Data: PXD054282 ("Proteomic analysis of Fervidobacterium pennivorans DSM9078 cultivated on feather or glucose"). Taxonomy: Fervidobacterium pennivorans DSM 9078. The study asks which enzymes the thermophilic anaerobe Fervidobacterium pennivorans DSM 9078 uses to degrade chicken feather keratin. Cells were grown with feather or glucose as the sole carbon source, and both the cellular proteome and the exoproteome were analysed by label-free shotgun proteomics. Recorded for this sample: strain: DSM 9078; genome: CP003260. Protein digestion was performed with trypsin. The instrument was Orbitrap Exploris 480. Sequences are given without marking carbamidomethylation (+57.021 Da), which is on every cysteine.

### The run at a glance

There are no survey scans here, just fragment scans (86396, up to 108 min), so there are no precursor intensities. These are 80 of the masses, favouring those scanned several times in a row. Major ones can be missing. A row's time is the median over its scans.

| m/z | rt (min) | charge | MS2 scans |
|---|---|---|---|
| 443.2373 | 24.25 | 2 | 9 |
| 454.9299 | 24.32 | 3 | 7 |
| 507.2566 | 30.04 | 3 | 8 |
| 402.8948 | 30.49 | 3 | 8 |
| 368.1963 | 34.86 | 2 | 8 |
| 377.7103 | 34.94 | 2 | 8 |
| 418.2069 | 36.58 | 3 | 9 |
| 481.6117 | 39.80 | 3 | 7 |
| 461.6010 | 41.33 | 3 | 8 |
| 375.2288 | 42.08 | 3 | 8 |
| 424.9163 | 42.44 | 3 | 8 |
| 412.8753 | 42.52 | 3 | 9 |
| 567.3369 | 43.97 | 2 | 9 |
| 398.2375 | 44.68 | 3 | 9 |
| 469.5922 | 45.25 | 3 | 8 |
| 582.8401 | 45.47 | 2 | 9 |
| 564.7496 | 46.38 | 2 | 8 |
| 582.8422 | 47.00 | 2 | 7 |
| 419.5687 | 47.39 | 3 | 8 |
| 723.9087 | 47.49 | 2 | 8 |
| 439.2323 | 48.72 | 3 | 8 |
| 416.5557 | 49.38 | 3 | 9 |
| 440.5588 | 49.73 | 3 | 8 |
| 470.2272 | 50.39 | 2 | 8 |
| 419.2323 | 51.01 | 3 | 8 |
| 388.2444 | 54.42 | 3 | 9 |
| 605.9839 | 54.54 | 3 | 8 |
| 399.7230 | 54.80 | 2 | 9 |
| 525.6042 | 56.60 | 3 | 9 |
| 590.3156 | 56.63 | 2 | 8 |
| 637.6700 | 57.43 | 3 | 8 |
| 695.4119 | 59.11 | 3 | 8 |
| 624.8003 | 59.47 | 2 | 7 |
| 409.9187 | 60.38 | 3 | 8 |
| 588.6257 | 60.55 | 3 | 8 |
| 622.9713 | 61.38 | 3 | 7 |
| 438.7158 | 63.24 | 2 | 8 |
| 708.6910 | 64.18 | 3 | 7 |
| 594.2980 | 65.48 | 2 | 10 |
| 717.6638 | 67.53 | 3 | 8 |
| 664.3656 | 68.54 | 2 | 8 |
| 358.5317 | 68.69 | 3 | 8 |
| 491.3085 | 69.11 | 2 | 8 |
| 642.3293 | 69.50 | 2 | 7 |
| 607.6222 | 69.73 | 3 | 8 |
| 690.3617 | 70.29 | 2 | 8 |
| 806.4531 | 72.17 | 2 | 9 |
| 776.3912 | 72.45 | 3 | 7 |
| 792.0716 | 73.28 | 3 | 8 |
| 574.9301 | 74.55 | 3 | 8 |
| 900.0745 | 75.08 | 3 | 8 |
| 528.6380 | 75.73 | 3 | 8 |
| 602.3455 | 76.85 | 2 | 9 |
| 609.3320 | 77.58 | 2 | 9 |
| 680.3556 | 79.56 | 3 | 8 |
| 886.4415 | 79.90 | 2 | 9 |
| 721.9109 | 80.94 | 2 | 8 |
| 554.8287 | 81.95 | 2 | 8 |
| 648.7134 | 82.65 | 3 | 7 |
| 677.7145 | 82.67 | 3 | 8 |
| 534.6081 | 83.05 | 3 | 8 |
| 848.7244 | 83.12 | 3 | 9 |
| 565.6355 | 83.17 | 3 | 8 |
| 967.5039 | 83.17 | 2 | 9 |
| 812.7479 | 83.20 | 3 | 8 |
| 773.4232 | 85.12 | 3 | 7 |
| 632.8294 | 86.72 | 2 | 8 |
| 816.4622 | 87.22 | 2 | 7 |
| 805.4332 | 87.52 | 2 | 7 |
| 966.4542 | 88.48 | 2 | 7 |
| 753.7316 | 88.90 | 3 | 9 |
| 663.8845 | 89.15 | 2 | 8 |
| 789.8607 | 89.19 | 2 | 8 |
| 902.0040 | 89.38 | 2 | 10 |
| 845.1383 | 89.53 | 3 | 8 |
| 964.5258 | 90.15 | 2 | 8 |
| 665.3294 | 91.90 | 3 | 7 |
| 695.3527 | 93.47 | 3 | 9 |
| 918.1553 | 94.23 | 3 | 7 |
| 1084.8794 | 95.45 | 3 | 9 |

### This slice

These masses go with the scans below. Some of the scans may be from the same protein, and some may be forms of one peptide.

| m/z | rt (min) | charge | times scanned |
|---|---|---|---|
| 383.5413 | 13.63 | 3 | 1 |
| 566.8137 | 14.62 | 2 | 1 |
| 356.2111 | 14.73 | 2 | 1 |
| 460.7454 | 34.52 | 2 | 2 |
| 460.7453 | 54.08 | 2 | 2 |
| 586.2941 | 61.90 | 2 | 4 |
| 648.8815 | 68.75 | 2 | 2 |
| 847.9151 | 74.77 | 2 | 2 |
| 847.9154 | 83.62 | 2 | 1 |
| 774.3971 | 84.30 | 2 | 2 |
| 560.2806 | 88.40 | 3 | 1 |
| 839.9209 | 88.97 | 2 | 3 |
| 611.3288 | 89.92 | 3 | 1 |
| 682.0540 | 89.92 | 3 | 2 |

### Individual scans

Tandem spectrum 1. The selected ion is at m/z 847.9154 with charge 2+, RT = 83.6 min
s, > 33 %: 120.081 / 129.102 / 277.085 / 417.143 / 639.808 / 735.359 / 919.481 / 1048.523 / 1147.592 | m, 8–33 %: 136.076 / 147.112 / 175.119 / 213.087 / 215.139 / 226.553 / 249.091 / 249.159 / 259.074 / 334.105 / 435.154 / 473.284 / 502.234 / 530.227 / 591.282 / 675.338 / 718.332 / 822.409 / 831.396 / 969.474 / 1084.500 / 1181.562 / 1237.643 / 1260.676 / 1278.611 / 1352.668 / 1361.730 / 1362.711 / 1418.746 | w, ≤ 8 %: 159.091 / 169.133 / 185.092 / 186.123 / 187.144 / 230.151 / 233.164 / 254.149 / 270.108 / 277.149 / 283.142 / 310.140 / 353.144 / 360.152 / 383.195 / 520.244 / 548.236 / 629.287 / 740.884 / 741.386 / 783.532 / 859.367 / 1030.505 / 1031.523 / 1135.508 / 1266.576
Interpreted peaks: 1147.592 -> y10, 1048.523 -> y9, 735.359 -> y6, 919.481 -> y8, 417.143 -> b4-18, 120.081 -> immonium F, 277.085 -> b2, 1260.676 -> y11, 435.154 -> b4, 175.119 -> y1, 1418.746 -> y13, 213.087 -> b2-64, 334.105 -> b3, 249.091 -> a2, 530.227 -> b5-18, 215.139 -> int. TI, 1361.730 -> y12, 259.074 -> b2-18, 718.332 -> y6-17, 283.142 -> int. PNA, 520.244 -> a5, 270.108 -> b3-64, 548.236 -> b5, 1030.505 -> y9-18, 187.144 -> int. TI-28
Possible sequences:
1) M[+15.9949]EGTIVEALPNAMFR (confident)
Likely also present: YIGSGKWDGNGMPPDFFSDINAR, 3+, precursor 848.73. Ions: 473.284 -> y4, 675.338 -> y6, 822.409 -> y7, 969.474 -> y8, 1084.500 -> y9, 1135.508 -> b11, 1181.562 -> y10, 1278.611 -> y11

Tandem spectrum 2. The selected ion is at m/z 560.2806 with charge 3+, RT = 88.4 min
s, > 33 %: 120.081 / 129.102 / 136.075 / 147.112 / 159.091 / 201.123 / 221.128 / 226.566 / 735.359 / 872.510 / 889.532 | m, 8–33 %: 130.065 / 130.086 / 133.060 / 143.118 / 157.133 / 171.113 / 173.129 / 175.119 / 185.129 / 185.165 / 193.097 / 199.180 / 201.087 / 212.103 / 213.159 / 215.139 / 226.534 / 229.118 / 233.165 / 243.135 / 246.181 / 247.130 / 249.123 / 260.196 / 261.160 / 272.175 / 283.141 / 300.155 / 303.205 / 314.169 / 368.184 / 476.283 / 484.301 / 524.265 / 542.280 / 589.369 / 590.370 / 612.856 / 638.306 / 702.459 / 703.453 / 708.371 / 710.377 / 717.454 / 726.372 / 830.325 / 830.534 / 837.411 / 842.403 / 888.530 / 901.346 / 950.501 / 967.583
Interpreted peaks: 120.081 -> immonium F, 735.359 -> y6, 368.184 -> y6^2, 175.119 -> y1, 638.306 -> y5, 524.265 -> y4
Possible sequences:
1) MEGTIVEALPNAMFR (probable)

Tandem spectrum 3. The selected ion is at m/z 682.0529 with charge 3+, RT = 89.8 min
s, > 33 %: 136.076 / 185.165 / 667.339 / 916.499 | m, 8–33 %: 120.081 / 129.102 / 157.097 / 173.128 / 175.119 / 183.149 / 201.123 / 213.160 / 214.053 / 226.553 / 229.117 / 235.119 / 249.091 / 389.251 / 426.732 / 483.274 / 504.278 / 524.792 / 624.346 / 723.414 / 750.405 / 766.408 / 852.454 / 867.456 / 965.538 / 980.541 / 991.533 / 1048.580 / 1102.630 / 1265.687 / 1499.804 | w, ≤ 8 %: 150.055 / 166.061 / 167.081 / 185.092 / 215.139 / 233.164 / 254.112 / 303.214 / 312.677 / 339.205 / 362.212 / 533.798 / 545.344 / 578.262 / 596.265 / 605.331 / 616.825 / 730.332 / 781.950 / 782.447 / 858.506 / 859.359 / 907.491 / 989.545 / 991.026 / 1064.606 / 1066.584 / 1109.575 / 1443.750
Interpreted peaks: 916.499 -> y16^2, 185.165 -> a2, 667.339 -> y5, 136.076 -> immonium Y, 867.456 -> y7, 766.408 -> y6, 175.119 -> y1, 213.160 -> b2, 389.251 -> y3, 504.278 -> y4, 173.128 -> int. TV-28, 201.123 -> int. TV, 624.346 -> int. PGDRVV, 229.117 -> int. VE, 980.541 -> y8, 907.491 -> y16-18^2, 1109.575 -> y9, 782.447 -> y13^2 13C, 781.950 -> y13^2, 215.139 -> int. LT, 1064.606 -> b10
Possible sequences:
1) LVPGDRVVVELTVYDLTR (confident)

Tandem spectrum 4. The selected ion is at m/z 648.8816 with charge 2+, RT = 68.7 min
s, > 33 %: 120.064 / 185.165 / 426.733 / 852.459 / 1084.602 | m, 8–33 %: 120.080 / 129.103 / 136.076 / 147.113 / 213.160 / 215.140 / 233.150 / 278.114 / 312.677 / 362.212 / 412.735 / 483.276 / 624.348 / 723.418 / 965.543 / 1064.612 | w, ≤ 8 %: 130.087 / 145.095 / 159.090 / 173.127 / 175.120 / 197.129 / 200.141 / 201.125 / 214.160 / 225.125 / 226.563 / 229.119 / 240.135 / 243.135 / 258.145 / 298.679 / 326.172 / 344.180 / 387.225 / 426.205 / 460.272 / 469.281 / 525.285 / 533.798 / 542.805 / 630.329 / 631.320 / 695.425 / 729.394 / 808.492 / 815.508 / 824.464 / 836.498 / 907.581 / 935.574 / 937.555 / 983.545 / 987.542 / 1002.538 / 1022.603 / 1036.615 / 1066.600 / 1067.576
Against scan 3, this peptide measures about 747.39 Da lighter. The peaks in common include scan 3's b2 and b10. Moved by the same mass, divided by the ion's charge: that scan's y7 to 120.064 (y1 here), y8 to 233.150 (y2 here), y16^2 to 542.805 (y10^2 here).
Interpreted peaks: 1084.602 -> y10, 185.165 -> a2, 120.064 -> y1, 213.160 -> b2, 1064.612 -> b10, 233.150 -> y2, 624.348 -> int. PGDRVV, 215.140 -> y2-18, 542.805 -> y10^2, 533.798 -> y10-18^2, 935.574 -> b9, 987.542 -> y9, 1066.600 -> y10-18, 836.498 -> b8, 1036.615 -> a10, 815.508 -> y7, 1067.576 -> y10-17, 344.180 -> y3-18
Possible sequences:
1) LVPGDRVVVELT (confident)

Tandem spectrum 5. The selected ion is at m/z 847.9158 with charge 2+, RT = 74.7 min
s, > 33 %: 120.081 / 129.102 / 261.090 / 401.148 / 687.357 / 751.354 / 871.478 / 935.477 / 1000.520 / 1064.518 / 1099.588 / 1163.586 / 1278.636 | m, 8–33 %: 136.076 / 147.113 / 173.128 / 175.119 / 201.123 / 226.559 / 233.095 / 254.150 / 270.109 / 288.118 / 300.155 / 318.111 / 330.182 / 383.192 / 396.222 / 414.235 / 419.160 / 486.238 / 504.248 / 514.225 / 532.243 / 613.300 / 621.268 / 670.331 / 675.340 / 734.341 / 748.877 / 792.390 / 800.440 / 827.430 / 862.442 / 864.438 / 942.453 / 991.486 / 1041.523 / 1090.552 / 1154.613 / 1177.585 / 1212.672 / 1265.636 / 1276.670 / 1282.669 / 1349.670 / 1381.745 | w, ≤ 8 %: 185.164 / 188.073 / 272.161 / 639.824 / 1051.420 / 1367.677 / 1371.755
Interpreted peaks: 751.354 -> y6, 1099.588 -> y10-64, 687.357 -> y6-64, 1000.520 -> y9-64, 1163.586 -> y10, 1064.518 -> y9, 401.148 -> b4-18, 935.477 -> y8, 871.478 -> y8-64, 261.090 -> b2, 120.081 -> immonium F, 864.438 -> y7, 419.160 -> b4, 800.440 -> y7-64, 1212.672 -> y11-64, 318.111 -> b3, 233.095 -> a2, 254.150 -> int. GTI-18, 175.119 -> y1, 1041.523 -> b10, 1276.670 -> y11, 270.109 -> int. EGT-18, 396.222 -> int. ALPN, 504.248 -> a5, 288.118 -> int. EGT, 532.243 -> b5, 613.300 -> b6-18, 300.155 -> int. VEA, 272.161 -> int. GTI
Possible sequences:
1) MEGTIVEALPNAM[+15.9949]FR (confident)
Likely also present: GEKVQLVDFGTFEVK, 2+, precursor 848.45. Ions: 147.113 -> y1, 414.235 -> b4, 827.430 -> y7, 942.453 -> y8, 1154.613 -> y10, 1282.669 -> y11

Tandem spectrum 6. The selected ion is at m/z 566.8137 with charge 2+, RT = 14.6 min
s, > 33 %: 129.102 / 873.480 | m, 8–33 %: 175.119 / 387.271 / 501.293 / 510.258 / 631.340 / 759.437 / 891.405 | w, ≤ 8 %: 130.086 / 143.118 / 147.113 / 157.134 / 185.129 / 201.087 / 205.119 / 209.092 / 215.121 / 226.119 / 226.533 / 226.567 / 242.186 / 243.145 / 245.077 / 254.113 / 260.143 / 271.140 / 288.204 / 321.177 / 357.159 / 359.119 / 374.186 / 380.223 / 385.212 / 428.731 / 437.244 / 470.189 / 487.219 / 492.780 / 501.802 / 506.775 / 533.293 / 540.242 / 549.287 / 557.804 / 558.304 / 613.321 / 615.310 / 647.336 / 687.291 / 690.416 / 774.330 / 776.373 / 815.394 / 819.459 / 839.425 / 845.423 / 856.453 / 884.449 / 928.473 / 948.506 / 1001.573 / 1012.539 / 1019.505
Interpreted peaks: 873.480 -> y7, 759.437 -> y6, 631.340 -> y5, 501.293 -> y8^2, 175.119 -> y1, 387.271 -> y3, 260.143 -> b2, 856.453 -> y7-17, 437.244 -> y7^2, 374.186 -> b3, 1001.573 -> y8, 243.145 -> int. KN, 558.304 -> prec-17^2, 492.780 -> y8-17^2, 557.804 -> prec-18^2, 487.219 -> int. NKED, 428.731 -> y7-17^2, 357.159 -> b3-17, 245.077 -> int. ED, 845.423 -> b7, 288.204 -> y2, 380.223 -> y6^2
Possible sequences:
1) MKNKEDVIR (probable)

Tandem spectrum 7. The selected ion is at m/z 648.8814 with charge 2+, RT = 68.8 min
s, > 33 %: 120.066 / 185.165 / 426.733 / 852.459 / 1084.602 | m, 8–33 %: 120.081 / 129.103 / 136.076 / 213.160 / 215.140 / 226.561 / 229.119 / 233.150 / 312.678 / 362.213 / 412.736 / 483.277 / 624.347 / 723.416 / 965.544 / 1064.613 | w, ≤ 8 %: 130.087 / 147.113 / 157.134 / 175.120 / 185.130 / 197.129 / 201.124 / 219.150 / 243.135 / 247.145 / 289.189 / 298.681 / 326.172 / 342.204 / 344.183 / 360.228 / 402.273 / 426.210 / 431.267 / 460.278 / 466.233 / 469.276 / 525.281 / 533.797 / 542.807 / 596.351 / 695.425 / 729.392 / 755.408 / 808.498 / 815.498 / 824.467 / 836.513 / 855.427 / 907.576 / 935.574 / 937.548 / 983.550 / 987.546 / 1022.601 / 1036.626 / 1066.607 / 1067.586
The same precursor as scan 4 and at about the same time. Recurring here: scan 4's b9, b10, y1, y2, y7, y9, y10 and y10^2.
Interpreted peaks: 1084.602 -> y10, 185.165 -> a2, 120.066 -> y1, 213.160 -> b2, 1064.613 -> b10, 233.150 -> y2, 624.347 -> int. PGDRVV, 215.140 -> y2-18, 229.119 -> int. VE, 243.135 -> int. EL, 533.797 -> y10-18^2, 1066.607 -> y10-18, 935.574 -> b9, 987.546 -> y9, 201.124 -> int. VE-28, 542.807 -> y10^2, 836.513 -> b8, 815.498 -> y7, 907.576 -> a9, 197.129 -> int. VP, 525.281 -> int. PGDRV, 342.204 -> int. VEL, 344.183 -> y3-18, 426.210 -> int. PGDR, 1067.586 -> y10-17
Possible sequences:
1) LVPGDRVVVELT (confident)

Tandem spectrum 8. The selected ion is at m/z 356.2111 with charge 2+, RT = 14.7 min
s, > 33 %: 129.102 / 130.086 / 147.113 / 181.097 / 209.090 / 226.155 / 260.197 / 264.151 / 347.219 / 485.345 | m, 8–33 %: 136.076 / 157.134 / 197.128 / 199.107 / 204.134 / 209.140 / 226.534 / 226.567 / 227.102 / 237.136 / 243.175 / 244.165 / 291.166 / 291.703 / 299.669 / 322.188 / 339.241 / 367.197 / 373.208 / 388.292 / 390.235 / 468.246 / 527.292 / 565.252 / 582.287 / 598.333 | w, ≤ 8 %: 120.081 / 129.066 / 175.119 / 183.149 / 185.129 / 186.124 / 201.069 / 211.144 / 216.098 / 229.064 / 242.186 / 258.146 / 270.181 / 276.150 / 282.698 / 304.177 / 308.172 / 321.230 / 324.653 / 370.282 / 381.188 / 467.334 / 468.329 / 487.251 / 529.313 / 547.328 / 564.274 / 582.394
Interpreted peaks: 129.102 -> y1-18, 147.113 -> y1, 264.151 -> y5^2, 130.086 -> y1-17, 204.134 -> y2, 390.235 -> y4, 291.166 -> y3, 299.669 -> y6^2, 527.292 -> y5, 598.333 -> y6, 373.208 -> y4-17, 157.134 -> a2, 322.188 -> b3, 185.129 -> b2, 186.124 -> y2-18, 308.172 -> int. AHV, 304.177 -> b3-18, 381.188 -> int. HVSG
Possible sequences:
1) LAHVSGK (confident)

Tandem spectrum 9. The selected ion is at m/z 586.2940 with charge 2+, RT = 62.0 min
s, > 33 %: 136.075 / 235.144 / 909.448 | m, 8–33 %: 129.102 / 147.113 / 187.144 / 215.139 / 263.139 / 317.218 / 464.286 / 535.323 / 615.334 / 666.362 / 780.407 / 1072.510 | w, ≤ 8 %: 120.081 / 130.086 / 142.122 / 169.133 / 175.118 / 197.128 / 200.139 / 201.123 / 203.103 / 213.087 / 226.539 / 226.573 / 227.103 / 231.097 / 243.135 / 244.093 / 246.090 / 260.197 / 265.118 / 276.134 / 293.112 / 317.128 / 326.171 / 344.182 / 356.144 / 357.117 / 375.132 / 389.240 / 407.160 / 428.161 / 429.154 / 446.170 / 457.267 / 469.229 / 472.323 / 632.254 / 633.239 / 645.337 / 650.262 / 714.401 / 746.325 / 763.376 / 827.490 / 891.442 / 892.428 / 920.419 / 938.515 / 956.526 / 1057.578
Interpreted peaks: none
Possible sequences: no confident match
Seems to contain ions of: LTELVPEELK, 2+, precursor 585.83. Ions: 147.113 -> y1, 215.139 -> b2, 260.197 -> y2, 344.182 -> b3, 389.240 -> y3, 457.267 -> b4, 615.334 -> y5, 714.401 -> y6, 827.490 -> y7, 956.526 -> y8, 1057.578 -> y9

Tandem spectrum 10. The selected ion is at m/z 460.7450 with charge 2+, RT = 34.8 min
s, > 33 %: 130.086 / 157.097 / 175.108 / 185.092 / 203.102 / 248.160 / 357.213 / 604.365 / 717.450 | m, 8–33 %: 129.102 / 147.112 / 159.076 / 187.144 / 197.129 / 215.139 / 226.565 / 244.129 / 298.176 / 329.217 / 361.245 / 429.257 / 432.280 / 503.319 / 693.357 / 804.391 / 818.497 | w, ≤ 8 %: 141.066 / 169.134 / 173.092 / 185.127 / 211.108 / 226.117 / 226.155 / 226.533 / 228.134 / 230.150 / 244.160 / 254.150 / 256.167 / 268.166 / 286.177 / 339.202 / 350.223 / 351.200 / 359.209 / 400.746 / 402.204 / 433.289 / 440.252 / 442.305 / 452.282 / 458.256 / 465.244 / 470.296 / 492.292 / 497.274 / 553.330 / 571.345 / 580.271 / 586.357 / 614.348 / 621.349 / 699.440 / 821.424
Interpreted peaks: 130.086 -> y1-17, 147.112 -> y1, 693.357 -> y6, 129.102 -> y1-18, 804.391 -> y7-17, 228.134 -> b2, 580.271 -> y5, 465.244 -> y4, 402.204 -> y7-18^2, 351.200 -> y3, 821.424 -> y7, 211.108 -> b2-17
Possible sequences:
1) VQLDNGFK (confident)

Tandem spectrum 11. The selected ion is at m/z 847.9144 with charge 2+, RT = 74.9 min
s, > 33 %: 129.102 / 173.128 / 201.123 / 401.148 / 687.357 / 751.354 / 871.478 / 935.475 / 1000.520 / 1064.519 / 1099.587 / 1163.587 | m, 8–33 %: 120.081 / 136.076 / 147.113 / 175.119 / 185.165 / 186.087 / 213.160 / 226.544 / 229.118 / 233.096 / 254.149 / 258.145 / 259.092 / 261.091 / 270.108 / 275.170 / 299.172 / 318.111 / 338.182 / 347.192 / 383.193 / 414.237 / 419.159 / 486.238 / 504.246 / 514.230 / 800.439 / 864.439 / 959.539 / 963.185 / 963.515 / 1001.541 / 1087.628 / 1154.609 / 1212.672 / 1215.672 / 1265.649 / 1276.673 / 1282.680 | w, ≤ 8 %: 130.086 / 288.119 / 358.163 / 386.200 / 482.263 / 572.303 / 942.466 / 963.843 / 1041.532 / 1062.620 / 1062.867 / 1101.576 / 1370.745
The same precursor as scan 5 and at about the same time. Recurring here: that scan's b10, y1, y6, y7, y8, y9, y10 and y11.
Interpreted peaks: 751.354 -> y6, 1099.587 -> y10-64, 687.357 -> y6-64, 1000.520 -> y9-64, 1064.519 -> y9, 1163.587 -> y10, 935.475 -> y8, 401.148 -> b4-18, 871.478 -> y8-64, 261.091 -> b2, 864.439 -> y7, 419.159 -> b4, 800.439 -> y7-64, 318.111 -> b3, 1212.672 -> y11-64, 233.096 -> a2, 175.119 -> y1, 1276.673 -> y11, 514.230 -> b5-18, 270.108 -> int. EGT-18, 120.081 -> immonium F, 1041.532 -> b10, 1370.745 -> y13-64, 288.119 -> int. EGT
Possible sequences:
1) MEGTIVEALPNAM[+15.9949]FR (confident)

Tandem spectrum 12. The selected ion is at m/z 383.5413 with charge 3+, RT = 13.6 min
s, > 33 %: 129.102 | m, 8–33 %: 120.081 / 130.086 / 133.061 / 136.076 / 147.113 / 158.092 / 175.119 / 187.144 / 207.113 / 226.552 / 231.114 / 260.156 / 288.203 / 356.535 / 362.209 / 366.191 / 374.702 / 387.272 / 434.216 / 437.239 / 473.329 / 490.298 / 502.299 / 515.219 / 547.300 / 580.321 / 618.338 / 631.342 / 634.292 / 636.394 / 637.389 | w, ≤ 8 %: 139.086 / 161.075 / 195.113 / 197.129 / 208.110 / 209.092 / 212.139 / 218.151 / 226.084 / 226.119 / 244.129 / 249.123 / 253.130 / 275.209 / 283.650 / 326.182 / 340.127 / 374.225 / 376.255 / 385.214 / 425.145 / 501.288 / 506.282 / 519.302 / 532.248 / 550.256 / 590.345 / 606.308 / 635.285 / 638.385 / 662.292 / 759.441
Compared with scan 6, this peptide measures about 15.99 Da heavier. The peaks in common include scan 6's y1, y2, y3, y5, y6, y7^2 and y8^2.
Interpreted peaks: 175.119 -> y1, 502.299 -> y4, 288.203 -> y2, 387.272 -> y3, 362.209 -> prec-64^3, 631.342 -> y5, 158.092 -> y1-17, 437.239 -> y7^2, 212.139 -> b2-64, 759.441 -> y6, 501.288 -> y8^2, 326.182 -> b3-64
Possible sequences:
1) M[+15.9949]KNKEDVIR (confident)

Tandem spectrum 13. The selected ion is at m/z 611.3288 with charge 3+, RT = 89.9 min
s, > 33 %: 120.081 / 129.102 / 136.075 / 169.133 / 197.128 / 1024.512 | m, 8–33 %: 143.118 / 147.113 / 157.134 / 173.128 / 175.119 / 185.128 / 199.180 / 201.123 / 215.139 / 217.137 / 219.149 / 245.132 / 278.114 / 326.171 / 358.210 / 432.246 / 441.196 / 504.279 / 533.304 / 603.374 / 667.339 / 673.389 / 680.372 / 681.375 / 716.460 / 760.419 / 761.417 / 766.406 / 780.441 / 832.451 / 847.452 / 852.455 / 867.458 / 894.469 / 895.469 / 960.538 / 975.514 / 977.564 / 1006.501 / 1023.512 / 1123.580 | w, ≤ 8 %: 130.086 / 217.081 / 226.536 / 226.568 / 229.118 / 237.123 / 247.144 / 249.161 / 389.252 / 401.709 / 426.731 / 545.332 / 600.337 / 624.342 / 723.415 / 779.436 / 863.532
Against scan 3, this peptide measures about 212.17 Da lighter. Shared peaks include scan 3's y1, y3, y4, y5, y6 and y7.
Interpreted peaks: 136.075 -> immonium Y, 667.339 -> y5, 852.455 -> b8, 766.406 -> y6, 867.458 -> y7, 175.119 -> y1, 504.279 -> y4, 723.415 -> b7, 426.731 -> b8^2, 389.252 -> y3, 624.342 -> b6
Possible sequences:
1) PGDRVVVELTVYDLTR (probable)

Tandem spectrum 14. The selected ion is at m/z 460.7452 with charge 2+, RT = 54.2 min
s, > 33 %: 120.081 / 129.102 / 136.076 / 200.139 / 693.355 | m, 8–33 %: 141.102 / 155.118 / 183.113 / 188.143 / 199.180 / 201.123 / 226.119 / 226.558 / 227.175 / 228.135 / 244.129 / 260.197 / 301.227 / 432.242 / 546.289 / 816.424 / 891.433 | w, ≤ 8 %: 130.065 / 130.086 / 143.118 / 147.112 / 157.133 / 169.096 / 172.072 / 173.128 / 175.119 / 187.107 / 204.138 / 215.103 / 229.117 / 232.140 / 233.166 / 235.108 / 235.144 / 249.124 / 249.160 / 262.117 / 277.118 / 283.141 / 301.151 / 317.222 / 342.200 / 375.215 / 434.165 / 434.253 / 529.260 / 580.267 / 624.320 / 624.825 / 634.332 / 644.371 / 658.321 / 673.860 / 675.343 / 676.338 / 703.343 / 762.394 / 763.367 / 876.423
The same precursor as scan 10, but 19 min later. The peaks in common include that scan's b2, y1, y5 and y6.
Interpreted peaks: 200.139 -> a2, 129.102 -> y1-18, 120.081 -> immonium F, 693.355 -> y6, 228.135 -> b2, 147.112 -> y1, 434.165 -> int. DNGF, 675.343 -> y6-18, 130.086 -> y1-17, 676.338 -> y6-17, 580.267 -> y5
Possible sequences:
1) VQLDNGFK (likely)

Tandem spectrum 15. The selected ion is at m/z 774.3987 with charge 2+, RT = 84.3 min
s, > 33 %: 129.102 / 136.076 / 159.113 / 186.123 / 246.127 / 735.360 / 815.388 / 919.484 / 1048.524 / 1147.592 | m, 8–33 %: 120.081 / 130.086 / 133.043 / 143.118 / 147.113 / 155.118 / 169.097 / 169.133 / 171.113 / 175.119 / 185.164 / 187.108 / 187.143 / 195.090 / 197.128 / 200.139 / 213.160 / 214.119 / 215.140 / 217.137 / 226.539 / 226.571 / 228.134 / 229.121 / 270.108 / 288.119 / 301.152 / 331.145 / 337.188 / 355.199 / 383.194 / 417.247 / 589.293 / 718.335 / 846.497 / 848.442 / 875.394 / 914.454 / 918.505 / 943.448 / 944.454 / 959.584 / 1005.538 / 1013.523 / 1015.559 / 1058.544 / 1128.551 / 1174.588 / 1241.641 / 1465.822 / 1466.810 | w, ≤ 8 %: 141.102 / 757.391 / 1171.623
Compared with scan 1, the neutral mass is about 147.03 Da lighter. Shared peaks include that scan's y1, y6, y8, y9 and y10. Shifted by that mass: scan 1's b4 to 288.119 (b3 here).
Interpreted peaks: 735.360 -> y6, 1048.524 -> y9, 1147.592 -> y10, 919.484 -> y8, 175.119 -> y1, 120.081 -> immonium F, 848.442 -> y7, 288.119 -> b3, 270.108 -> b3-18, 383.194 -> b4-18, 718.335 -> y6-17
Possible sequences:
1) EGTIVEALPNAMFR (confident)

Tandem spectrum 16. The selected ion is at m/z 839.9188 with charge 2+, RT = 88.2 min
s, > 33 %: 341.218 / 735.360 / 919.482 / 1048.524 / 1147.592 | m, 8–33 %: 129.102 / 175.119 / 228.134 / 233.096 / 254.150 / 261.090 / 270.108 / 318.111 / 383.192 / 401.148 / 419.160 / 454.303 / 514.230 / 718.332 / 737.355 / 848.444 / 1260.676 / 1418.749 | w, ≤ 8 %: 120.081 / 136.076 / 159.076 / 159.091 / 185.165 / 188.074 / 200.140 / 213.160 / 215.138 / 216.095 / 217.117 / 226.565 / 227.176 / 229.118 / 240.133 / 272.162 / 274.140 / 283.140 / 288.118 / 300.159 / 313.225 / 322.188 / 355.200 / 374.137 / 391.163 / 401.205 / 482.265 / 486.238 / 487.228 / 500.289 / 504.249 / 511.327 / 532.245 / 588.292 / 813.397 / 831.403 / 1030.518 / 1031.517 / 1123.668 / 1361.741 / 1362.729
Compared with scan 11, this peptide measures about 15.99 Da lighter. Recurring here: scan 11's b2, b3, b4 and y1. Moved by the same mass: scan 11's y6 to 735.360, y7 to 848.444, y8 to 919.482, y9 to 1048.524, y10 to 1147.592.
Interpreted peaks: 1147.592 -> y10, 1048.524 -> y9, 735.360 -> y6, 919.482 -> y8, 401.148 -> b4-18, 261.090 -> b2, 848.444 -> y7, 1260.676 -> y11, 419.160 -> b4, 233.096 -> a2, 175.119 -> y1, 318.111 -> b3, 1418.749 -> y13, 270.108 -> int. EGT-18, 254.150 -> int. GTI-18, 514.230 -> b5-18, 718.332 -> y6-17, 288.118 -> int. EGT, 504.249 -> a5, 120.081 -> immonium F, 283.140 -> int. PNA, 391.163 -> a4, 1031.517 -> y9-18 13C, 1030.518 -> y9-18, 272.162 -> int. GTI, 159.076 -> int. GT, 401.205 -> int. EGTI, 532.245 -> b5, 229.118 -> int. VE, 215.138 -> int. TI, 213.160 -> int. IV, 185.165 -> int. IV-28, 322.188 -> y2
Possible sequences:
1) MEGTIVEALPNAMFR (confident)

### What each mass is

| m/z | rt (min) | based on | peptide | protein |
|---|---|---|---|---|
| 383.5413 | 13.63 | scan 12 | M[+15.9949]KNKEDVIR | infA |
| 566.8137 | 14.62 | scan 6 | MKNKEDVIR | infA |
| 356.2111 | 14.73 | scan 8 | LAHVSGK | infA |
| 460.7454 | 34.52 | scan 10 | VQLDNGFK | infA |
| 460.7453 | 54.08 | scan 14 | VQLDNGFK (uncertain) | infA, if the peptide is right |
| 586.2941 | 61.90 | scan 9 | no label | - |
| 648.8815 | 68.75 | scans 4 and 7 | LVPGDRVVVELT | infA |
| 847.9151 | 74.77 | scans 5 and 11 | MEGTIVEALPNAM[+15.9949]FR | infA |
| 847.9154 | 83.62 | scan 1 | M[+15.9949]EGTIVEALPNAMFR | infA |
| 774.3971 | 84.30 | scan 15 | EGTIVEALPNAMFR | infA |
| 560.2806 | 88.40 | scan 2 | MEGTIVEALPNAMFR | infA |
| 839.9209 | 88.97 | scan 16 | MEGTIVEALPNAMFR | infA |
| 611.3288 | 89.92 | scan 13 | PGDRVVVELTVYDLTR | infA |
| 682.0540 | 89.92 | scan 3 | LVPGDRVVVELTVYDLTR | infA |

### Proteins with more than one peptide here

- Scans 1, 2, 3, 4, 5, 6, 7, 8, 10, 11, 12, 13, 15 and 16: 8 peptides of Translation initiation factor IF-1 (infA, A0A7C4RXX8). These scans cover residues 1-32, 34-40 and 48-65 of its 87 residues. Scan 14 may belong here too.